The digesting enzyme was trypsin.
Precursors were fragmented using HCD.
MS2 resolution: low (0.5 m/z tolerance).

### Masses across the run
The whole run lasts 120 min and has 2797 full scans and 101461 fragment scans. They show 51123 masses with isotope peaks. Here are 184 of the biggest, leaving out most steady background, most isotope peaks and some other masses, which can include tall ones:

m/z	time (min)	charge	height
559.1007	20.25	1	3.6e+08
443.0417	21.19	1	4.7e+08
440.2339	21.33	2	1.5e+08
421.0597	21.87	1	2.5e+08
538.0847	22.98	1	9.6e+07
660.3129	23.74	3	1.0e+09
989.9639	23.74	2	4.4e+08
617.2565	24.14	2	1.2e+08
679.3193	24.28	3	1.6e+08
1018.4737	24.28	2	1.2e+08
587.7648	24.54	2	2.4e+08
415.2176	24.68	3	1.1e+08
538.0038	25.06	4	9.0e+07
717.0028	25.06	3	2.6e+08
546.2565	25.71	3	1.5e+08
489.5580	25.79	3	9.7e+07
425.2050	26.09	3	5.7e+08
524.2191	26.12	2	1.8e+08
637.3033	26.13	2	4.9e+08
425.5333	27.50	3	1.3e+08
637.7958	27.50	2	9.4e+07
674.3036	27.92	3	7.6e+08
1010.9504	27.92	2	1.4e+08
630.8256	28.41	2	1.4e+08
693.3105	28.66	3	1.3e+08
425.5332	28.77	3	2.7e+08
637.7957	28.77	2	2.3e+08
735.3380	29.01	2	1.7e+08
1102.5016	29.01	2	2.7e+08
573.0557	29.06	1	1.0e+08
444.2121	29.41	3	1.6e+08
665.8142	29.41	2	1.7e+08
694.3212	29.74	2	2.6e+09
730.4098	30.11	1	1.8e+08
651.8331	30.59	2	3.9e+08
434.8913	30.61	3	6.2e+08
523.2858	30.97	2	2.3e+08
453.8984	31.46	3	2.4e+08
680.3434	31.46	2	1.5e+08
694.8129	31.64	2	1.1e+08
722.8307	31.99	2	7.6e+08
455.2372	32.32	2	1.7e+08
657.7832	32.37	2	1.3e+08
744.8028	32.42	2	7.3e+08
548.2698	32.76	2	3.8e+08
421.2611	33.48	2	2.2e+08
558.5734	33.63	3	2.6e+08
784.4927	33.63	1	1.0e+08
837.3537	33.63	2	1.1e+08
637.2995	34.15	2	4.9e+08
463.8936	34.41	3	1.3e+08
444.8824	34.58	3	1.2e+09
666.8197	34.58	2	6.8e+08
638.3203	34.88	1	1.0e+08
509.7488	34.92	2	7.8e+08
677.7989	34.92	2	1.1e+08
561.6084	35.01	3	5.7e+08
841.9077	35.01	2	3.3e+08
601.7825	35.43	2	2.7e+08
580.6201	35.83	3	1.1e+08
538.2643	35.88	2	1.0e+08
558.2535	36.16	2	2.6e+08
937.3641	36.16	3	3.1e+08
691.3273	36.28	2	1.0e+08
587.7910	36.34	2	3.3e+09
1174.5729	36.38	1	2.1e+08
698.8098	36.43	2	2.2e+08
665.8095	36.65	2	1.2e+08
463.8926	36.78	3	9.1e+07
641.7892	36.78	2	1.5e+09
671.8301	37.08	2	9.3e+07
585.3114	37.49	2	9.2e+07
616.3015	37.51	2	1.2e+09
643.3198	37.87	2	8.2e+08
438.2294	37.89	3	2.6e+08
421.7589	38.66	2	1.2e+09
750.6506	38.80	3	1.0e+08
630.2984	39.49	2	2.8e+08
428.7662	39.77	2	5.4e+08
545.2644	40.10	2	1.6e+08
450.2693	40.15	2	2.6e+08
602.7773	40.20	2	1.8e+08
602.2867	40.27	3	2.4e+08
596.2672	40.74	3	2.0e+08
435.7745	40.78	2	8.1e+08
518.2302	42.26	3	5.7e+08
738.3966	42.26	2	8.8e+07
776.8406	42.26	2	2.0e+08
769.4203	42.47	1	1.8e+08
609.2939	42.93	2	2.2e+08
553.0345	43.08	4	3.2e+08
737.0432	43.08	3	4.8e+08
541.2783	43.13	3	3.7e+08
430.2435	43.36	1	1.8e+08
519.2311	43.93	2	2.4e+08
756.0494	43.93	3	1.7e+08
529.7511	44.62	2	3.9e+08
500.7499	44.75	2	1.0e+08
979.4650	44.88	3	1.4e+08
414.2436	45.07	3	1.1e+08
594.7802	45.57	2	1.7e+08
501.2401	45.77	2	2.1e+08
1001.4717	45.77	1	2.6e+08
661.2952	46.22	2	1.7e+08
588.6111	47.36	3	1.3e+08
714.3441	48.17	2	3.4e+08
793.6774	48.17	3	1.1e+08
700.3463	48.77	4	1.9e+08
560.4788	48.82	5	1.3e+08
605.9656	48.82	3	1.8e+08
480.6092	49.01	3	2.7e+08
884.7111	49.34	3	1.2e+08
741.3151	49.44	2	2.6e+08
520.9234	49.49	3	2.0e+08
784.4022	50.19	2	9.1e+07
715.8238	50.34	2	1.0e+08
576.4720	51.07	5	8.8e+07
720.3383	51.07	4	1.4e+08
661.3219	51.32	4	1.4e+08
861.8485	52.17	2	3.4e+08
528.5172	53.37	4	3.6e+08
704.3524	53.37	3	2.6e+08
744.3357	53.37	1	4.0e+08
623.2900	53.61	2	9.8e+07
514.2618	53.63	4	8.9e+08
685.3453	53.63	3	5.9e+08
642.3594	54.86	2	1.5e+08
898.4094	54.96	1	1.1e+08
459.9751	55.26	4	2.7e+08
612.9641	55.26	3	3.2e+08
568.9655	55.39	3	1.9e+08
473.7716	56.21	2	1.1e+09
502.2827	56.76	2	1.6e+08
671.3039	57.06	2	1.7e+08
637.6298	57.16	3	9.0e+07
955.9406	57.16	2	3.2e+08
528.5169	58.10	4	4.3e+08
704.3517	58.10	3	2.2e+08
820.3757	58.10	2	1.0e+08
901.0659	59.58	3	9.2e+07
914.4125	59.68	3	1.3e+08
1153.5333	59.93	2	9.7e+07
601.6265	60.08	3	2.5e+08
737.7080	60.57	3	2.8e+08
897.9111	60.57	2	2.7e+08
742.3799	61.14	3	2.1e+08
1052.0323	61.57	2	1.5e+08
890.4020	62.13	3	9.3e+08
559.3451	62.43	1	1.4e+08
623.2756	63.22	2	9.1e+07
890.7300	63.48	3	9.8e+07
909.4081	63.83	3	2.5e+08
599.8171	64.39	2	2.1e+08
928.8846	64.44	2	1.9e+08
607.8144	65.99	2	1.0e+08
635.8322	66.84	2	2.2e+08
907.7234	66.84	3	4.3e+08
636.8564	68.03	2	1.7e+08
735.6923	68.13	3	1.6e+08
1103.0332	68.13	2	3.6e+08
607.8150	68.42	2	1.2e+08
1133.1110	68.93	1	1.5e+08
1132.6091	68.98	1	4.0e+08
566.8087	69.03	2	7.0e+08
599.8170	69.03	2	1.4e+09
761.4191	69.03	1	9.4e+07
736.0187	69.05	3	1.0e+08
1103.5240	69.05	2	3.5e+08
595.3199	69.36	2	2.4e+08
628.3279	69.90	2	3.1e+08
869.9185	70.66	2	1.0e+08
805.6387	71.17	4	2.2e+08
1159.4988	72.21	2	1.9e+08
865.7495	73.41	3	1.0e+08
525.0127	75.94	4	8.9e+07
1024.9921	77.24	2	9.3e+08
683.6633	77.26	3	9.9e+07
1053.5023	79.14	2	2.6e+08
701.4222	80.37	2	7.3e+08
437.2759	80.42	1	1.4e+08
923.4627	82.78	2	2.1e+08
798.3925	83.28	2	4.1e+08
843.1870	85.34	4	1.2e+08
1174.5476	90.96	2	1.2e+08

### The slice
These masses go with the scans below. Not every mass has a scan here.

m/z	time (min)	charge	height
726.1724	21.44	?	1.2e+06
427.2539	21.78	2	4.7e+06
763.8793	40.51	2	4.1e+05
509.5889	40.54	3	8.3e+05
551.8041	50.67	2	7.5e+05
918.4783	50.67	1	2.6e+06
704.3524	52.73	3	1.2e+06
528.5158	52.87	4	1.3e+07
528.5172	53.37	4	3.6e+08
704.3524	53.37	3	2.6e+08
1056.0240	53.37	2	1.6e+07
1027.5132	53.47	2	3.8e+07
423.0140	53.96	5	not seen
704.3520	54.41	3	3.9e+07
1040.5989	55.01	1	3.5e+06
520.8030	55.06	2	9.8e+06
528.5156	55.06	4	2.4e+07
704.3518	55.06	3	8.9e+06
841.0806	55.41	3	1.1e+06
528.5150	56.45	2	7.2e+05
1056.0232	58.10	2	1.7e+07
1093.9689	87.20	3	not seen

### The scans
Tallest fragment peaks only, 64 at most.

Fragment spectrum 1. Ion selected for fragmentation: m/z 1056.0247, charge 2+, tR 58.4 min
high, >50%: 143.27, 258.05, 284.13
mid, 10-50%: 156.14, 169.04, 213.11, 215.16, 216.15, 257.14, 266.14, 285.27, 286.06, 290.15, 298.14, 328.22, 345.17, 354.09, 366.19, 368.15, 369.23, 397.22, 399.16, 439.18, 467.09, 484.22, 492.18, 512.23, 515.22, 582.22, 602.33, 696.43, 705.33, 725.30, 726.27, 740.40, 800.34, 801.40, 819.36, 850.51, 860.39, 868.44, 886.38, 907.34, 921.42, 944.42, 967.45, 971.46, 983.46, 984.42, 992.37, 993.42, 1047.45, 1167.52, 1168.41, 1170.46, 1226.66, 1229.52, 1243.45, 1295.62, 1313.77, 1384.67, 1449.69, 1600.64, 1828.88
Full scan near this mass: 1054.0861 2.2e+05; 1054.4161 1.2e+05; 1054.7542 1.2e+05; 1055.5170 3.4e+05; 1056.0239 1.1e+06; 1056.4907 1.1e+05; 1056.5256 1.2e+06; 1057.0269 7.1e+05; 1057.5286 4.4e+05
Peak assignments:
284.13 → y2 +HK
399.16 → y3 +D
512.23 → y4 +L
740.40 → y6 +LD
983.46 → y8 +DK
492.18 → y8^2+
1449.69 → y12
725.30 → y12^2+
258.05 → b2 +[Carbamidomethyl]-LS
515.22 → b4 +QE
886.38 → b7 +FHS
1243.45 → b10 +LED
800.34 → b13^2+ +KLD
266.14 → y2-18
850.51 → y7-18
1295.62 → y11-17
368.15 → b3-18
143.27 → a1
868.44 → y7 or b7-18
971.46 → y16^2+ or a8
Leading candidate: [Carbamidomethyl]-LSQEFHSLEDKLDLDHK 80%

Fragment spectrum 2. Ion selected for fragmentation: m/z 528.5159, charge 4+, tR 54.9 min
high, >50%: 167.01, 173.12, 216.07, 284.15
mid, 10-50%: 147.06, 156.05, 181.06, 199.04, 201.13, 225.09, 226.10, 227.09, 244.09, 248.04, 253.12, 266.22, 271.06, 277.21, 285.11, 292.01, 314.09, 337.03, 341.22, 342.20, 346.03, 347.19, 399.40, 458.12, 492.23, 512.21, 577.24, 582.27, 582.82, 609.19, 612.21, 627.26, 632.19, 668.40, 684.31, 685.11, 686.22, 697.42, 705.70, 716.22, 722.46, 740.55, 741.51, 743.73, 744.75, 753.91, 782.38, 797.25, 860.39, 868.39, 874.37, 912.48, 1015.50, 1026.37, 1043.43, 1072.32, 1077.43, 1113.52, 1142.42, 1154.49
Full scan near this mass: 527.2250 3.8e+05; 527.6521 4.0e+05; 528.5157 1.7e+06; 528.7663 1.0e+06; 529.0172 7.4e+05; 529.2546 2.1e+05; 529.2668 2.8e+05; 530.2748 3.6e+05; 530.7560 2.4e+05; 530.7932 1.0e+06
Peak assignments:
147.06 → y1 +K
284.15 → y2 +H
512.21 → y4 +LD
627.26 → y5 +D
314.09 → y5^2+
492.23 → y8^2+ +DKL
753.91 → y12^2+
201.13 → b2 +LS
266.22 → y2-18
173.12 → a2
577.24 → a5
458.12 → b4 or b11^3+
868.39 → y7 or b7-18
Leading candidate: LSQEFH[Carbamidomethyl]SLEDKLDLDHK 35% or LSQEFHSLE[Carbamidomethyl]DKLDLDHK 30% or LSQEFHSLED[Carbamidomethyl]KLDLDHK 5%
Positional isomers that this scan does not fully resolve.

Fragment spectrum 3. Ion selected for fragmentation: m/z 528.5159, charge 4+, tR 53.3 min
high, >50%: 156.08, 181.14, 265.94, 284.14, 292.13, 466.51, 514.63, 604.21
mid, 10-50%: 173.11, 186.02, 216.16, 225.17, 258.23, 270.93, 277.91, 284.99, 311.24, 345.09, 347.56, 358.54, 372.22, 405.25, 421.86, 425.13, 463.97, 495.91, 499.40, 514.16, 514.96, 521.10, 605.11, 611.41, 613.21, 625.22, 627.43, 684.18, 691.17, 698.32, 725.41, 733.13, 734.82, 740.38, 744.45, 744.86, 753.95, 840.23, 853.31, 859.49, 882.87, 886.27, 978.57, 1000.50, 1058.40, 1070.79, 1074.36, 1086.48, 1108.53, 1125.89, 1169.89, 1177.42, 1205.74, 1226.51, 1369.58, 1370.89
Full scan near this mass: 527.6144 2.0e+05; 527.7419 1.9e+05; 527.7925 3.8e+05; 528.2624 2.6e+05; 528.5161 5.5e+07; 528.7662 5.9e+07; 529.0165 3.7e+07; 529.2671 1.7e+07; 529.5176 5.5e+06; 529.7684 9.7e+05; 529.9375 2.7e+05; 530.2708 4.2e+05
Peak assignments:
284.14 → y2 +HK
627.43 → y5 +DLD
740.38 → y6 +L
613.21 → y10^2+
753.95 → y12^2+ +H[Carbamidomethyl]S
886.27 → b7
495.91 → b12^3+
744.86 → y12-18^2+
311.24 → b3-18
1226.51 → b10-17
173.11 → a2
Leading candidate: LSQEFH[Carbamidomethyl]SLEDKLDLDHK 20% or [Carbamidomethyl]-LSQEFHSLEDKLDLDHK 10%
Positional isomers that this scan does not fully resolve.

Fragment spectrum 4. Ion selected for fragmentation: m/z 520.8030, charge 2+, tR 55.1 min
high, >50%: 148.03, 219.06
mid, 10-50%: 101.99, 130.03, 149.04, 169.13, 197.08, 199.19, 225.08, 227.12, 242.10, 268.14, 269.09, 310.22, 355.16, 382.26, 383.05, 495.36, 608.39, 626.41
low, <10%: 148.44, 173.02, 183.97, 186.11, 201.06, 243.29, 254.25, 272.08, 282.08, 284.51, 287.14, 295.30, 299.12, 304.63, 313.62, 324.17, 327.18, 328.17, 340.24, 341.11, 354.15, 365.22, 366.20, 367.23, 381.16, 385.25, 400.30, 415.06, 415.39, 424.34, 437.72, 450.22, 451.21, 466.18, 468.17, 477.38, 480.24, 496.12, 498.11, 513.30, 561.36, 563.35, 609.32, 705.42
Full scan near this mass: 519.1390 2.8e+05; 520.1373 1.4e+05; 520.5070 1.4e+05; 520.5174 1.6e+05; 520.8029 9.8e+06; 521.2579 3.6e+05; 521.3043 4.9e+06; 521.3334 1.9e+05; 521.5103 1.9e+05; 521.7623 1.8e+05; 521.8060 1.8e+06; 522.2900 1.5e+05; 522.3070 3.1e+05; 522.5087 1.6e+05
Peak assignments:
148.03 → y1 +E
219.06 → y2 +A
415.06 → y4 +PV
227.12 → b2 +IL
340.24 → b3 +L
626.41 → b6 +QGT
130.03 → y1-18
201.06 → y2-18
450.22 → b4-18
608.39 → b6-18
705.42 → b7-18
199.19 → a2
Leading candidate: ILLQGTPVAE 99%

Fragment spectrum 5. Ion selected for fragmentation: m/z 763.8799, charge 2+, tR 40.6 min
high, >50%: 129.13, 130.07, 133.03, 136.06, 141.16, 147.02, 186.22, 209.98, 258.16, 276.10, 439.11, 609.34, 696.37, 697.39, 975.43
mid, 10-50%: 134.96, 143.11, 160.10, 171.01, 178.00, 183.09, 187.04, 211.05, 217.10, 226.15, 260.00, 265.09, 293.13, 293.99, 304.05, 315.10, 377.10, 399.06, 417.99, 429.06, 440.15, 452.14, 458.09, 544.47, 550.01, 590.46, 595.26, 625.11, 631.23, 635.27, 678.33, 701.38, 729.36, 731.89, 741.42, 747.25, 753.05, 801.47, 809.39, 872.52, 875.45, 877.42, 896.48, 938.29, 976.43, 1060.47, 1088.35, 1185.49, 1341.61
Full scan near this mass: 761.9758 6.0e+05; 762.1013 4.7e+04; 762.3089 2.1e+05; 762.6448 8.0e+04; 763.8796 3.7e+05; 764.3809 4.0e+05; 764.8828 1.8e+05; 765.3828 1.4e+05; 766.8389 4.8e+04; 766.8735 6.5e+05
Peak assignments:
147.02 → y1 +K
276.10 → y2 +E
439.11 → y3 +Y
609.34 → y5 +GI
696.37 → y6 +S
809.39 → y7 +I
896.48 → y8 +S
1185.49 → y10 +C[Carbamidomethyl]E
1341.61 → y12 +GV
186.22 → b1 +[Carbamidomethyl]-K
631.23 → b5
975.43 → b9
129.13 → y1-18
226.15 → b2-17
136.06 → imm(Y)
976.43 → b9 13C
Leading candidate: [Carbamidomethyl]-KGVC[Carbamidomethyl]ESISGIYEK 40% or K[Carbamidomethyl]GVC[Carbamidomethyl]ESISGIYEK 30%
Positional isomers that this scan does not fully resolve.

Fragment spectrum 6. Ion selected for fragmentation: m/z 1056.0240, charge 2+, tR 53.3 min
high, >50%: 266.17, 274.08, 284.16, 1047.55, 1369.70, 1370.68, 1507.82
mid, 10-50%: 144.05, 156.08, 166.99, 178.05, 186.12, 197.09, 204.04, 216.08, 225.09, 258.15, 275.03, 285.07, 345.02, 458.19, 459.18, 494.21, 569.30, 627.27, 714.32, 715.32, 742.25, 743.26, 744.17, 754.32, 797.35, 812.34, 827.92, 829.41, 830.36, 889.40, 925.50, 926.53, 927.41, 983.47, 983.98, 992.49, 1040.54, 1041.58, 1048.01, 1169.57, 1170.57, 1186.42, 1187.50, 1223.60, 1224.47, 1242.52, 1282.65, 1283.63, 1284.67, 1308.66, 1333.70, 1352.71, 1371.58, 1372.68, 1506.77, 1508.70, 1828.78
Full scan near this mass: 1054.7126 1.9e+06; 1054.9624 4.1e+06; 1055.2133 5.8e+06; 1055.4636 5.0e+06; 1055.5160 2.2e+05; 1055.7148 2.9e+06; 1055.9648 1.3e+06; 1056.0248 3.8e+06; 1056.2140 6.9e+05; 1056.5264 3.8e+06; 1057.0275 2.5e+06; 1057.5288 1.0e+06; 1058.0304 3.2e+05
Peak assignments:
284.16 → y2 +HK
569.30 → y4 +LD[Carbamidomethyl]
797.35 → y6 +LD
925.50 → y7 +K
1040.54 → y8 +D
1169.57 → y9 +E
1282.65 → y10 +L
1369.70 → y11 +S
1506.77 → y12 +H
754.32 → y12^2+
458.19 → b4
742.25 → b6 +FH
829.41 → b7 +S
1186.42 → b10 +LED
266.17 → y2-18
1352.71 → y11-17
812.34 → b7-17
714.32 → a6 or b12^2+
1048.01 → p-17^2+
1187.50 → b10 13C
Leading candidate: LSQEFHSLEDKLDLD[Carbamidomethyl]HK 65%

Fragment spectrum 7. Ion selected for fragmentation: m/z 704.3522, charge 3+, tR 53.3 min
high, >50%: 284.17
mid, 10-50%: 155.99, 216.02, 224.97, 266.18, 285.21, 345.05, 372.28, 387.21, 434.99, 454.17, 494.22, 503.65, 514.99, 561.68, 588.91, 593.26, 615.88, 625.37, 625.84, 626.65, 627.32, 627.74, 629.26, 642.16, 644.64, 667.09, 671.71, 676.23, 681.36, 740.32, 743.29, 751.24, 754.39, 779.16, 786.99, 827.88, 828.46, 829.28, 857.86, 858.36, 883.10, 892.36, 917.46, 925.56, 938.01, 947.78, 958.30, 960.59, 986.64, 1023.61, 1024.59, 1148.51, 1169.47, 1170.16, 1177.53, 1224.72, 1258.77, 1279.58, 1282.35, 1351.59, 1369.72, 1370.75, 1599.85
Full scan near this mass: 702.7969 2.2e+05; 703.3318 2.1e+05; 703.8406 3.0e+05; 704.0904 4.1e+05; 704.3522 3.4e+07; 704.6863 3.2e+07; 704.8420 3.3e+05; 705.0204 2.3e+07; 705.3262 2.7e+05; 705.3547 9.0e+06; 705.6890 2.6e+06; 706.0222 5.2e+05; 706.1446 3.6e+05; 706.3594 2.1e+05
Peak assignments:
284.17 → y2 +HK
627.32 → y5 +DLD
740.32 → y6 +L
925.56 → y7 +K[Carbamidomethyl]
642.16 → y10^2+ +LED
1369.72 → y11 +S
827.88 → y13^2+ +FH
892.36 → y14^2+ +E
743.29 → b12^2+
1599.85 → b13 +D
266.18 → y2-18
883.10 → y14-18^2+
1169.47 → y9 or b10-17
1370.75 → y11 13C
Leading candidate: LSQEFHSLEDK[Carbamidomethyl]LDLDHK 40% or LSQEFHSLED[Carbamidomethyl]KLDLDHK 20% or LSQEFHSLE[Carbamidomethyl]DKLDLDHK 15%
Positional isomers that this scan does not fully resolve.

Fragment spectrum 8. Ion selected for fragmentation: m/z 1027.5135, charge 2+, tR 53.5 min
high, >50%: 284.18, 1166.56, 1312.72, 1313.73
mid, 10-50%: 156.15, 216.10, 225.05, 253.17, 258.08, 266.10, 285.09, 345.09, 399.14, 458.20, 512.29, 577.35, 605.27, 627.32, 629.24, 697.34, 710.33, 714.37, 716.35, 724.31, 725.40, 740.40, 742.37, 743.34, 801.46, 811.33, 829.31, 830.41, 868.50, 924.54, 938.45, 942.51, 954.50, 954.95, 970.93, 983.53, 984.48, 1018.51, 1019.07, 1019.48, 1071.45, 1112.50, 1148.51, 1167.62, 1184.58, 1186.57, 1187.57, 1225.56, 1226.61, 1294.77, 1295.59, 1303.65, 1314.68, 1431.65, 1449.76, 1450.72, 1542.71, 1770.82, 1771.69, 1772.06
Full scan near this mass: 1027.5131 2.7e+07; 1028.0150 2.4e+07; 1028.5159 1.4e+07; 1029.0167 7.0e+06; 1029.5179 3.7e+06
Peak assignments:
284.18 → y2 +HK
399.14 → y3 +D
512.29 → y4 +L
627.32 → y5 +D
740.40 → y6 +L
868.50 → y7 +K
983.53 → y8 +D
1112.50 → y9 +E
1225.56 → y10 +L
1312.72 → y11 +S
1449.76 → y12 +H
970.93 → y16^2+
458.20 → b4
605.27 → b5 +F
742.37 → b6 +H
829.31 → b7 +S
942.51 → b8 +L
1071.45 → b9 +E
1186.57 → b10 +D
1314.68 → b11 +K
1542.71 → b13 +LD
1770.82 → b15 +LD
954.50 → b16^2+ +H
266.10 → y2-18
1431.65 → y12-18
716.35 → y12-18^2+
724.31 → b6-18
811.33 → b7-18
924.54 → b8-18
577.35 → a5
801.46 → a7
714.37 → a6 or b12^2+
725.40 → b6-17 or y12^2+
1018.51 → p-18^2+
743.34 → b6 13C
830.41 → b7 13C
1187.57 → b10 13C
1313.73 → y11 13C
1450.72 → y12 13C
1771.69 → b15 13C
Leading candidate: LSQEFHSLEDKLDLDHK 99%

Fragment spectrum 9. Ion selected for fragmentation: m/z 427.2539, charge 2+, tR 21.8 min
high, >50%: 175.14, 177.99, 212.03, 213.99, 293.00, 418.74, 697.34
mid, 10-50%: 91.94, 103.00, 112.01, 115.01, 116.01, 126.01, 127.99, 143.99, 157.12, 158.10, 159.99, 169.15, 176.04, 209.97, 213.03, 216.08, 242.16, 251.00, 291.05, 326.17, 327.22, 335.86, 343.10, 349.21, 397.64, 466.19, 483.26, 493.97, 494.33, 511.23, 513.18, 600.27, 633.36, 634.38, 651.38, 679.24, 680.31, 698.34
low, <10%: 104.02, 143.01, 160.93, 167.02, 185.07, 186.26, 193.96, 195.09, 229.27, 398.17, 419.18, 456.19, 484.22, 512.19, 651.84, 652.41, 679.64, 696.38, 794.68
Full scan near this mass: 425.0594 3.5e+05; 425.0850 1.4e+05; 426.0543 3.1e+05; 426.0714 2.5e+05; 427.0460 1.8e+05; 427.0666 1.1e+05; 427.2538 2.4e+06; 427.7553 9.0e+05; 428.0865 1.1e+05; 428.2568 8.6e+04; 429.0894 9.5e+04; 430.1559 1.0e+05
Peak assignments:
175.14 → y1 +R
343.10 → y3 +PA
456.19 → y4 +I
513.18 → y5 +G
600.27 → y6 +S
697.34 → y7 +P
349.21 → y7^2+
398.17 → b4
511.23 → b5 +I
679.24 → b7 +PA
157.12 → y1-18
326.17 → y3-17
512.19 → b5 13C
698.34 → y7 13C
Leading candidate: RPSGIPAR 99%

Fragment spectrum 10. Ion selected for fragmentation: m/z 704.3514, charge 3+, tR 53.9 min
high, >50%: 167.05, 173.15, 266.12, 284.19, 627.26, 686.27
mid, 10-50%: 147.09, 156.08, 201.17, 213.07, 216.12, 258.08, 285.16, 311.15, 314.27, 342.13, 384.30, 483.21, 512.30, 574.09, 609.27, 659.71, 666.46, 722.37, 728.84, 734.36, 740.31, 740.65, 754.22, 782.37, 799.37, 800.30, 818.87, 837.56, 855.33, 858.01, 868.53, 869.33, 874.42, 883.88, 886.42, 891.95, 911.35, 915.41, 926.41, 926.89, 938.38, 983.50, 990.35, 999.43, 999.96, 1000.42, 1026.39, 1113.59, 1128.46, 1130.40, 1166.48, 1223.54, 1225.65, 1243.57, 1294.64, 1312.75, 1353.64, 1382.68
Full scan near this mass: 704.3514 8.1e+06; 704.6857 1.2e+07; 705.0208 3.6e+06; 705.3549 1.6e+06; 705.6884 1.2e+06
Against scan 8, the neutral mass is about 57.02 Da heavier. Shared peaks include scan 8's y2, y4, y5, y6, y7, y8, y10 and y11. Moved by the same mass: scan 8's b6 to 799.37, b7 to 886.42, b9 to 1128.46, b10 to 1243.57.
Peak assignments:
147.09 → y1 +K
284.19 → y2 +H
512.30 → y4 +LD
627.26 → y5 +D
314.27 → y5^2+
740.31 → y6 +L
868.53 → y7 +K
983.50 → y8 +D
1225.65 → y10 +LE
1312.75 → y11 +S
754.22 → y12^2+ +H[Carbamidomethyl]
891.95 → y14^2+ +EF
999.96 → y16^2+ +SQ
201.17 → b2 +LS
799.37 → b6
886.42 → b7 +S
1128.46 → b9 +LE
1243.57 → b10 +D
686.27 → b11^2+ +K
266.12 → y2-18
609.27 → y5-18
311.15 → b3-18
782.37 → b6-17
1353.64 → b11-18
173.15 → a2
869.33 → y7 13C
Leading candidate: LSQEFH[Carbamidomethyl]SLEDKLDLDHK 60% or LSQE[Carbamidomethyl]FHSLEDKLDLDHK 15%
Positional isomers that this scan does not fully resolve.

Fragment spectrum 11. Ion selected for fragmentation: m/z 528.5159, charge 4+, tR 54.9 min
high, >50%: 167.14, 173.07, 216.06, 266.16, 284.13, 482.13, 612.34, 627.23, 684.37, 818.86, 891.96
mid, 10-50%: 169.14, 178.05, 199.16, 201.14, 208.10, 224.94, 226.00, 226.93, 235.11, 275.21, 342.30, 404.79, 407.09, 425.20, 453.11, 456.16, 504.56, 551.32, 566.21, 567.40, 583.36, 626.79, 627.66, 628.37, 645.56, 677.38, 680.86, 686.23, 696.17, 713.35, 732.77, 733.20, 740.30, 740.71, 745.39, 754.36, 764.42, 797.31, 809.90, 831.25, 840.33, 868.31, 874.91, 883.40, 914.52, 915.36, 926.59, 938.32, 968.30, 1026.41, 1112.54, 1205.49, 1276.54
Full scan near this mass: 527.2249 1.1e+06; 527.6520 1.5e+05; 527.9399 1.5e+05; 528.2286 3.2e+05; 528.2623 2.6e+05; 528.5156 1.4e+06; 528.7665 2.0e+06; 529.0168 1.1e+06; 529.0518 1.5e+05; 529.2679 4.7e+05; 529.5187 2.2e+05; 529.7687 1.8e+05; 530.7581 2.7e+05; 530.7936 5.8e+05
Peak assignments:
284.13 → y2 +HK
627.23 → y5 +DLD
740.30 → y6 +L
868.31 → y7 +K
1112.54 → y9 +ED
754.36 → y12^2+ +H[Carbamidomethyl]SL
891.96 → y14^2+ +EF
201.14 → b2 +LS
686.23 → b11^2+
914.52 → b15^2+
266.16 → y2-18
173.07 → a2
Leading candidate: LSQEFH[Carbamidomethyl]SLEDKLDLDHK 20% or LSQEFHSLEDKLDLD[Carbamidomethyl]HK 5% or LSQE[Carbamidomethyl]FHSLEDKLDLDHK 5%
Positional isomers that this scan does not fully resolve.

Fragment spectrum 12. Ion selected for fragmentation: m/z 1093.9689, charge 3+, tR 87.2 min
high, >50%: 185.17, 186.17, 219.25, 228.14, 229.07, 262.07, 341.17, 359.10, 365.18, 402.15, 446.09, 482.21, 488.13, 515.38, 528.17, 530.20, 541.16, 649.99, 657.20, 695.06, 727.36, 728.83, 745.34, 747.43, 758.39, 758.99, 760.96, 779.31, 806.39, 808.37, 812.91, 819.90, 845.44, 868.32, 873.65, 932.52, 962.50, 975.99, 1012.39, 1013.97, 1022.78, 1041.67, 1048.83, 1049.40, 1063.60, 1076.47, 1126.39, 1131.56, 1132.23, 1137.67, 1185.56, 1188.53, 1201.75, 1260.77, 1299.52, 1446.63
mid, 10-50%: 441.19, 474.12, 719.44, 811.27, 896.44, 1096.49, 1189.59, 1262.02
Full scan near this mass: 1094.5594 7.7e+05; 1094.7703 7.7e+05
Peak assignments: none
Leading candidate: unknown

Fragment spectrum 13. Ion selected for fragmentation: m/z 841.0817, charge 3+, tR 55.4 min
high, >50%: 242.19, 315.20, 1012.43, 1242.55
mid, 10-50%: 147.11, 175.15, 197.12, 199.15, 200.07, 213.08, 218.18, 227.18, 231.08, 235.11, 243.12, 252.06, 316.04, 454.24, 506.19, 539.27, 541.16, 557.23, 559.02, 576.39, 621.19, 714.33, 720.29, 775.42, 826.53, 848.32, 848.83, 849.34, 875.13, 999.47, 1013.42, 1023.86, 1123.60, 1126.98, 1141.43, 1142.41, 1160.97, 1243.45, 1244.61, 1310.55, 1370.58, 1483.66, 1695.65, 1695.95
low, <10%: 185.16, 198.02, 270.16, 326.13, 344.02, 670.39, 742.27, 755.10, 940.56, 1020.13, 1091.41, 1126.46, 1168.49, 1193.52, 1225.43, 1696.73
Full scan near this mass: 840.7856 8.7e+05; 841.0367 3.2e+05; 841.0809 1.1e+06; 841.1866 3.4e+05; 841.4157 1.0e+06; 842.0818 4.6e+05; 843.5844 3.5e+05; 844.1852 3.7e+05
Peak assignments:
175.15 → y1 +R
506.19 → y4 +SED
621.19 → y5 +D
720.29 → y6 +V
849.34 → y7 +E
1012.43 → y8 +Y
1141.43 → y9 +E
1242.55 → y10 +T
1370.58 → y11 +K
1483.66 → y12 +L
742.27 → y12^2+
1695.65 → y14 +PD
848.32 → y14^2+
940.56 → y16^2+ +AL
1126.98 → y19^2+ +KED
270.16 → b2 +[Carbamidomethyl]-VL
826.53 → b7
576.39 → b10^2+ +PDL
1225.43 → y10-17
252.06 → b2-18
999.47 → b17-18^2+
242.19 → a2
1013.42 → y8 13C
1142.41 → y9 13C
1243.45 → y10 13C
Leading candidate: [Carbamidomethyl]-VLKEDALPDLKTEYEVDSEDR 20% or VLKED[Carbamidomethyl]ALPDLKTEYEVDSEDR 20% or VLKE[Carbamidomethyl]DALPDLKTEYEVDSEDR 15% or VLK[Carbamidomethyl]EDALPDLKTEYEVDSEDR 10%
Positional isomers that this scan does not fully resolve.

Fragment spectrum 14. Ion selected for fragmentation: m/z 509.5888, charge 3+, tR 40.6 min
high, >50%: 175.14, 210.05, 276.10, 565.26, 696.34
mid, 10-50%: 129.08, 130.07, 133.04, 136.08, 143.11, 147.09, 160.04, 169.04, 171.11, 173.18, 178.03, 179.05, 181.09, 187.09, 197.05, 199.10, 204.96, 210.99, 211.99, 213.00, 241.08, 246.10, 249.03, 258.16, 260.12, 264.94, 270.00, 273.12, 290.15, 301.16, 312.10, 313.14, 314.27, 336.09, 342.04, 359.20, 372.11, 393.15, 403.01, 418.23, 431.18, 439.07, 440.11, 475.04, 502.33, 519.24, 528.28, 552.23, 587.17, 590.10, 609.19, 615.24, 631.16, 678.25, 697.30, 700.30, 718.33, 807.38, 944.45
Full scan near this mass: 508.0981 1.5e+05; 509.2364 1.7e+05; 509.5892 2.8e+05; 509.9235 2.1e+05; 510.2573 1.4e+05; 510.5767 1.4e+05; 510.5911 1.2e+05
Peak assignments:
147.09 → y1 +K
276.10 → y2 +E
439.07 → y3 +Y
552.23 → y4 +I
609.19 → y5 +G
696.34 → y6 +S
502.33 → b4
718.33 → b6 +ES
129.08 → y1-18
258.16 → y2-18
700.30 → b6-18
136.08 → imm(Y)
697.30 → y6 13C
Leading candidate: [Carbamidomethyl]-KGVC[Carbamidomethyl]ESISGIYEK 65% or K[Carbamidomethyl]GVC[Carbamidomethyl]ESISGIYEK 5%
Positional isomers that this scan does not fully resolve.

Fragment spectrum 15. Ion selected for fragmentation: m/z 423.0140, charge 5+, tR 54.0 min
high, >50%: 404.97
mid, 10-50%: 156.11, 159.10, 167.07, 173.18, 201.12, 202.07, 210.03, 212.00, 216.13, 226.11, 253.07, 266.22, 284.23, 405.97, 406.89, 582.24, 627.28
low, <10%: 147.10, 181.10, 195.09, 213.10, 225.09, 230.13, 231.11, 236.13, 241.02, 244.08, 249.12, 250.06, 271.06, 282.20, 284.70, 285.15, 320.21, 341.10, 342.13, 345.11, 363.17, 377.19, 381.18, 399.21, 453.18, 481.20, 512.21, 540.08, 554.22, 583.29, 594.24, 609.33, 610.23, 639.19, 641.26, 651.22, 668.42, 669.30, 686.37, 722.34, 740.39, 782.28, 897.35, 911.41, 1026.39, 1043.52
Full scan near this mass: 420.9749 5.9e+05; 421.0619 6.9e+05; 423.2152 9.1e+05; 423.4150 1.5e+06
Peak assignments:
147.10 → y1 +K
284.23 → y2 +H
399.21 → y3 +D
512.21 → y4 +L
627.28 → y5 +D
740.39 → y6 +L
201.12 → b2 +LS
686.37 → b11^2+
266.22 → y2-18
381.18 → y3-18
609.33 → y5-18
722.34 → y6-18
173.18 → a2
Leading candidate: LSQEFH[Carbamidomethyl]SLEDKLDLDHK 15% or [Carbamidomethyl]-LSQEFHSLEDKLDLDHK 5% or LSQE[Carbamidomethyl]FHSLEDKLDLDHK 5%
Positional isomers that this scan does not fully resolve.

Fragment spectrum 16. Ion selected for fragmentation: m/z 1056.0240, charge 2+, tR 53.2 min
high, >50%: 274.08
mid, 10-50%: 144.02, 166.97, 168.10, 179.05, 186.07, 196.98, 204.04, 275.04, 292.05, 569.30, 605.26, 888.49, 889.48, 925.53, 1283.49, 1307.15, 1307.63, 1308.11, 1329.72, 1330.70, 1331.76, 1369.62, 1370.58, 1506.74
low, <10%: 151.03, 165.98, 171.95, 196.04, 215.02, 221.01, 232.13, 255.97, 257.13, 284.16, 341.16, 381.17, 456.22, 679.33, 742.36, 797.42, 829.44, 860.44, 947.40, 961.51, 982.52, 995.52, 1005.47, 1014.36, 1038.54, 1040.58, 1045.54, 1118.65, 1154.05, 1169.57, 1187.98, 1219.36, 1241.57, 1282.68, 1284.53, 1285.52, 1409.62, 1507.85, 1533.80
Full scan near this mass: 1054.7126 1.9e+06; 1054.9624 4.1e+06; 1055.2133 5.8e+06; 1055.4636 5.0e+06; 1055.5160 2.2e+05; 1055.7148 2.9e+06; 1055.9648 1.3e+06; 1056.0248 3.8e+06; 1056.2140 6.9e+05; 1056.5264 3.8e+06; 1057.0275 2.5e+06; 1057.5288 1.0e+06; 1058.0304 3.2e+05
Peak assignments:
204.04 → y1 +K[Carbamidomethyl]
341.16 → y2 +H
456.22 → y3 +D
569.30 → y4 +L
797.42 → y6 +LD
925.53 → y7 +K
1040.58 → y8 +D
1169.57 → y9 +E
1282.68 → y10 +L
1369.62 → y11 +S
1506.74 → y12 +H
605.26 → b5
742.36 → b6 +H
829.44 → b7 +S
186.07 → y1-18
1409.62 → b12-18
1370.58 → y11 13C
1507.85 → y12 13C
Leading candidate: LSQEFHSLEDKLDLDHK[Carbamidomethyl] 15% or LSQEFHSLEDKLDLDH[Carbamidomethyl]K 15% or LSQEFHSLEDKLDLD[Carbamidomethyl]HK 5%
Positional isomers that this scan does not fully resolve.

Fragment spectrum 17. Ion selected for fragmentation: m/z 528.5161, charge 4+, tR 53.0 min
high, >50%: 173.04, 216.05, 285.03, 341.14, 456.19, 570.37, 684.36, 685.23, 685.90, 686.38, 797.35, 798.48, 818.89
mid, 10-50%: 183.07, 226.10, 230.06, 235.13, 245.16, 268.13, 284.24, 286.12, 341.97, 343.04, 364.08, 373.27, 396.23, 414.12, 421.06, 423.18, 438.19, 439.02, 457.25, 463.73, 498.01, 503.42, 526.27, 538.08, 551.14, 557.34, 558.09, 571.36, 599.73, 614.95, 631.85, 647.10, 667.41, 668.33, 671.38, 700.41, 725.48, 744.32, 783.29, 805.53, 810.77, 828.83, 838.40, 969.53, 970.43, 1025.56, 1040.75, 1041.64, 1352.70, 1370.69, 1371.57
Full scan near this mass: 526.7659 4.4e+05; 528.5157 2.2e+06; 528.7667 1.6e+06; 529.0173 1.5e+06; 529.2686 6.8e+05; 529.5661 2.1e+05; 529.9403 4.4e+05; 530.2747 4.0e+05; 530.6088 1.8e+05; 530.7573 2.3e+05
Relative to scan 8, this peptide measures about 57.02 Da heavier. Moved by the same mass: that scan's y2 to 341.14, y3 to 456.19, y5 to 684.36, y6 to 797.35, y8 to 1040.75.
Peak assignments:
341.14 → y2 +H[Carbamidomethyl]K
456.19 → y3 +D
285.03 → y4^2+ +L
684.36 → y5 +D
797.35 → y6 +L
1040.75 → y8 +DK
828.83 → b14^2+
438.19 → y3-18
183.07 → b2-18
173.04 → a2
439.02 → b11^3+ or y3-17
457.25 → y3 13C
685.23 → y5 13C
Leading candidate: LSQEFHSLEDKLDLDH[Carbamidomethyl]K 60% or LSQEFHSLEDKLDLD[Carbamidomethyl]HK 10%
Positional isomers that this scan does not fully resolve.

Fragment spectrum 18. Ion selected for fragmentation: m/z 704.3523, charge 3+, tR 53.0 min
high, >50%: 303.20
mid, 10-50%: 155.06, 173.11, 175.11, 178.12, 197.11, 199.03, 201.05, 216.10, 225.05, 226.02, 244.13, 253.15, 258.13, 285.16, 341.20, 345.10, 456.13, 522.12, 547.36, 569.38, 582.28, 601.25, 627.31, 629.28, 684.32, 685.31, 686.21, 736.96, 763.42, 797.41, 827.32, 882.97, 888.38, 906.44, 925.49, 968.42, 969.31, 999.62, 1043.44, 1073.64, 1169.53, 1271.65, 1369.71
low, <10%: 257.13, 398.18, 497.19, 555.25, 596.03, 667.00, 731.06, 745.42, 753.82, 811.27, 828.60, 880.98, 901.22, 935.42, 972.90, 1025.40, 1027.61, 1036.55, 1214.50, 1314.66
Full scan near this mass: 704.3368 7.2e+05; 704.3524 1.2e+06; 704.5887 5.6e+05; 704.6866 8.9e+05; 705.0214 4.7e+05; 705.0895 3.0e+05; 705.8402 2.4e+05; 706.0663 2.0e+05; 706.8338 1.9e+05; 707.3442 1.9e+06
Relative to scan 8, the neutral mass is about 57.02 Da heavier. The peaks in common include scan 8's b11. Moved by the same mass: that scan's y2 to 341.20, y3 to 456.13, y4 to 569.38, y5 to 684.32, y6 to 797.41.
Peak assignments:
341.20 → y2 +H[Carbamidomethyl]K
456.13 → y3 +D
569.38 → y4 +L
285.16 → y4^2+
684.32 → y5 +D
797.41 → y6 +L
925.49 → y7 +K
1169.53 → y9 +ED
1369.71 → y11 +SL
753.82 → y12^2+ +H
827.32 → y13^2+ +F
999.62 → y16^2+ +SQE
201.05 → b2 +LS
303.20 → b5^2+ +QEF
1314.66 → b11
828.60 → b14^2+ +LDL
882.97 → y14-18^2+
811.27 → b7-18
173.11 → a2
Leading candidate: LSQEFHSLEDKLDLDH[Carbamidomethyl]K 70%

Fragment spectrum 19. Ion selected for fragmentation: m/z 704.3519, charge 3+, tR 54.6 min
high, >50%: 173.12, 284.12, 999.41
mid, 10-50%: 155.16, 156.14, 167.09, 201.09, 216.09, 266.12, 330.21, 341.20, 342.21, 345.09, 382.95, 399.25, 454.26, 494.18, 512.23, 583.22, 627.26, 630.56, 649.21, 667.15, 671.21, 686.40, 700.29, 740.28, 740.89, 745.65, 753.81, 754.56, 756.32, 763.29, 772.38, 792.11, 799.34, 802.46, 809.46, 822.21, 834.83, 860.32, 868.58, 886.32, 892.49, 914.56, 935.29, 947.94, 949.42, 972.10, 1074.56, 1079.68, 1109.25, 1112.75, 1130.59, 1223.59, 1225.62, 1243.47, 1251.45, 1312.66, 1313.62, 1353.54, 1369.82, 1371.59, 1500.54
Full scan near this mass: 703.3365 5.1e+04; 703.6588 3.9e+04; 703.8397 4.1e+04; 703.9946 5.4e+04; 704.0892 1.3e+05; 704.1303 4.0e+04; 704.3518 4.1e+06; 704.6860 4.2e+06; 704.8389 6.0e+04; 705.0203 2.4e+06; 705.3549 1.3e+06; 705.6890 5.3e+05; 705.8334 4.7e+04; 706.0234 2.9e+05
Relative to scan 8, the neutral mass is about 57.02 Da heavier. Shared peaks include scan 8's y2, y3, y4, y5, y6, y7, y10 and y11. Moved by the same mass: that scan's b6 to 799.34, b7 to 886.32, b10 to 1243.47, b11 to 1371.59.
Peak assignments:
284.12 → y2 +HK
399.25 → y3 +D
512.23 → y4 +L
627.26 → y5 +D
740.28 → y6 +L
868.58 → y7 +K
1225.62 → y10 +LED
1312.66 → y11 +S
753.81 → y12^2+ +H[Carbamidomethyl]
201.09 → b2 +LS
799.34 → b6
886.32 → b7 +S
1243.47 → b10 +LED
1371.59 → b11 +K
686.40 → b11^2+
914.56 → b15^2+
266.12 → y2-18
173.12 → a2
999.41 → y16^2+ or b8
1313.62 → y11 13C
Leading candidate: LSQEFH[Carbamidomethyl]SLEDKLDLDHK 70%

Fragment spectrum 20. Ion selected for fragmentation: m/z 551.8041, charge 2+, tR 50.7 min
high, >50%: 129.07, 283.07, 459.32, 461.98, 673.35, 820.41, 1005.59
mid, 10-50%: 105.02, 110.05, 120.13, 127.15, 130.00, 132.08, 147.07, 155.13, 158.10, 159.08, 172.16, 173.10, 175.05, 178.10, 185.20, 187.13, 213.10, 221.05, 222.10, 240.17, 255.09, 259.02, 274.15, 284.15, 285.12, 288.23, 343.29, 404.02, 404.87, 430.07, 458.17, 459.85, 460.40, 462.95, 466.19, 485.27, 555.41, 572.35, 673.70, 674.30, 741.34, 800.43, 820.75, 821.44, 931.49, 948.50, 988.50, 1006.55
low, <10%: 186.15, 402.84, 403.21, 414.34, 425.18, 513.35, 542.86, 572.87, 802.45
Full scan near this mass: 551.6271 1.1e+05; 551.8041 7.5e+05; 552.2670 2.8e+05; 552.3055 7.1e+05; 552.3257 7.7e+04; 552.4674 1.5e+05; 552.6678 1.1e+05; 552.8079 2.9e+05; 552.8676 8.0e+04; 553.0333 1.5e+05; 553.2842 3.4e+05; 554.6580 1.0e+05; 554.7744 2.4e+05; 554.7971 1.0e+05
Peak assignments:
175.05 → y1 +R
288.23 → y2 +I
459.32 → y4 +GN
572.35 → y5 +L
673.35 → y6 +T
820.41 → y7 +F
948.50 → y8 +Q
1005.59 → y9 +G
155.13 → b2 +PG
283.07 → b3 +Q
430.07 → b4 +F
158.10 → y1-17
802.45 → y7-18
931.49 → y8-17
988.50 → y9-17
513.35 → b5-18
127.15 → a2
255.09 → a3
542.86 → p-18^2+
120.13 → imm(F)
1006.55 → y9 13C
Leading candidate: PGQFTLGNIR 99%

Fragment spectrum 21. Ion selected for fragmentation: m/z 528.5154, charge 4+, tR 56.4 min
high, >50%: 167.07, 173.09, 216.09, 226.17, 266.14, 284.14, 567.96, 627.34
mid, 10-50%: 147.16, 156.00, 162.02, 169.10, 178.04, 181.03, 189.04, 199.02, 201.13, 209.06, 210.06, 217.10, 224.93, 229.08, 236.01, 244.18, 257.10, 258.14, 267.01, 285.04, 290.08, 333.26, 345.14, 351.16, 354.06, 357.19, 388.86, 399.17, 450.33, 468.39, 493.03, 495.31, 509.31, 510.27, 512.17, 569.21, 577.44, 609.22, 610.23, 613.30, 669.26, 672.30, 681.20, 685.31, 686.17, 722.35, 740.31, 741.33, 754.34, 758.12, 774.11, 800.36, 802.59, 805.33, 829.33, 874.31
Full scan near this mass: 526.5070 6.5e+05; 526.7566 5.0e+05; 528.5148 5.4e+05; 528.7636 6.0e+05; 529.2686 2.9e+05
Peak assignments: none
Leading candidate: unassigned

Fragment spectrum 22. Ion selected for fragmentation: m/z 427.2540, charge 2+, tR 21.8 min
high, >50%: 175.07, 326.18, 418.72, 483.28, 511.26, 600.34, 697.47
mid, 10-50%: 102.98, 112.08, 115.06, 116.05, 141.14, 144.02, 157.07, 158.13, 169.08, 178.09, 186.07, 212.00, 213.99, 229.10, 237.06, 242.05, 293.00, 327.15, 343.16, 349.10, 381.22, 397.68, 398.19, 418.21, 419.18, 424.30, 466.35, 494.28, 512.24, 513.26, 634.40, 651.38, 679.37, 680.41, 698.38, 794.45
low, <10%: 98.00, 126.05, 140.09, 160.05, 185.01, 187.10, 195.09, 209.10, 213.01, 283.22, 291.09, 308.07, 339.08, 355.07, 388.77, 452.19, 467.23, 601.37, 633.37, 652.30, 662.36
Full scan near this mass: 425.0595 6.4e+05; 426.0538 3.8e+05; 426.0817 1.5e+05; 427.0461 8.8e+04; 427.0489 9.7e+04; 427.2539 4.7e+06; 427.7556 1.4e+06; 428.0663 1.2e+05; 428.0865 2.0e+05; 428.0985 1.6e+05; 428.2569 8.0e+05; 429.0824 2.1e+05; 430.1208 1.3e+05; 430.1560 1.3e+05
The same precursor as scan 9 and at about the same time. The peaks in common include that scan's b4, b5, b7, y1, y3, y5, y6 and y7.
Peak assignments:
175.07 → y1 +R
343.16 → y3 +PA
513.26 → y5 +GI
600.34 → y6 +S
697.47 → y7 +P
398.19 → b4
511.26 → b5 +I
679.37 → b7 +PA
157.07 → y1-18
326.18 → y3-17
237.06 → b2-17
381.22 → b4-17
494.28 → b5-17
662.36 → b7-17
229.10 → y2-17 or y4^2+
418.21 → p-18^2+
512.24 → b5 13C
601.37 → y6 13C
698.38 → y7 13C
Leading candidate: RPSGIPAR 99%

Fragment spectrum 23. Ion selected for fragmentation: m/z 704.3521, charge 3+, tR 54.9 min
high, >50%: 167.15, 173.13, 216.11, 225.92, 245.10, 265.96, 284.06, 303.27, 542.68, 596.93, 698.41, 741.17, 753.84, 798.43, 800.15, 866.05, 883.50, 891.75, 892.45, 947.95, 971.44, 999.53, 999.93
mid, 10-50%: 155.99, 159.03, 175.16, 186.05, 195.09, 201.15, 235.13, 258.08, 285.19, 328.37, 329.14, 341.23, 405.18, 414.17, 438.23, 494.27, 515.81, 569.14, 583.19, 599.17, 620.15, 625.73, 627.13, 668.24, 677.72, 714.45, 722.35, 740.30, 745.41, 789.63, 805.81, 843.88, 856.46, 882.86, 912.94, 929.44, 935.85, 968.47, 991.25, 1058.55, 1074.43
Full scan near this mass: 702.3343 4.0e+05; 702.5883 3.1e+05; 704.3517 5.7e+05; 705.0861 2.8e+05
Peak assignments: none
Leading candidate: none found

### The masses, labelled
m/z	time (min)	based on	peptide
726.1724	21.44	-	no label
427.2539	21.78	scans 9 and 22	RPSGIPAR
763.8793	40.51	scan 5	[Carbamidomethyl]-KGVC[Carbamidomethyl]ESISGIYEK (only a guess)
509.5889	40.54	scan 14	[Carbamidomethyl]-KGVC[Carbamidomethyl]ESISGIYEK (uncertain)
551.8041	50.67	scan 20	PGQFTLGNIR
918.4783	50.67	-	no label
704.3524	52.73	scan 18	LSQEFHSLEDKLDLDH[Carbamidomethyl]K (uncertain)
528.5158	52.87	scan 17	LSQEFHSLEDKLDLDH[Carbamidomethyl]K (uncertain)
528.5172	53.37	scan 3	LSQEFH[Carbamidomethyl]SLEDKLDLDHK (only a guess)
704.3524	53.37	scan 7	LSQEFHSLEDK[Carbamidomethyl]LDLDHK (only a guess)
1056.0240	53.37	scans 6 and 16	LSQEFHSLEDKLDLD[Carbamidomethyl]HK (uncertain)
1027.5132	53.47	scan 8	LSQEFHSLEDKLDLDHK
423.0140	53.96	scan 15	LSQEFH[Carbamidomethyl]SLEDKLDLDHK (only a guess)
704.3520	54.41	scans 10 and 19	LSQEFH[Carbamidomethyl]SLEDKLDLDHK (uncertain)
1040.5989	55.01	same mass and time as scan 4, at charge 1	ILLQGTPVAE
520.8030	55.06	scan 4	ILLQGTPVAE
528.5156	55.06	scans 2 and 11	LSQEFH[Carbamidomethyl]SLEDKLDLDHK (only a guess)
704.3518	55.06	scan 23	no label
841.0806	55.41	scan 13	[Carbamidomethyl]-VLKEDALPDLKTEYEVDSEDR (only a guess)
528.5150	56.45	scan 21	no label
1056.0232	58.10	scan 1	[Carbamidomethyl]-LSQEFHSLEDKLDLDHK (uncertain)
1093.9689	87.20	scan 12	no label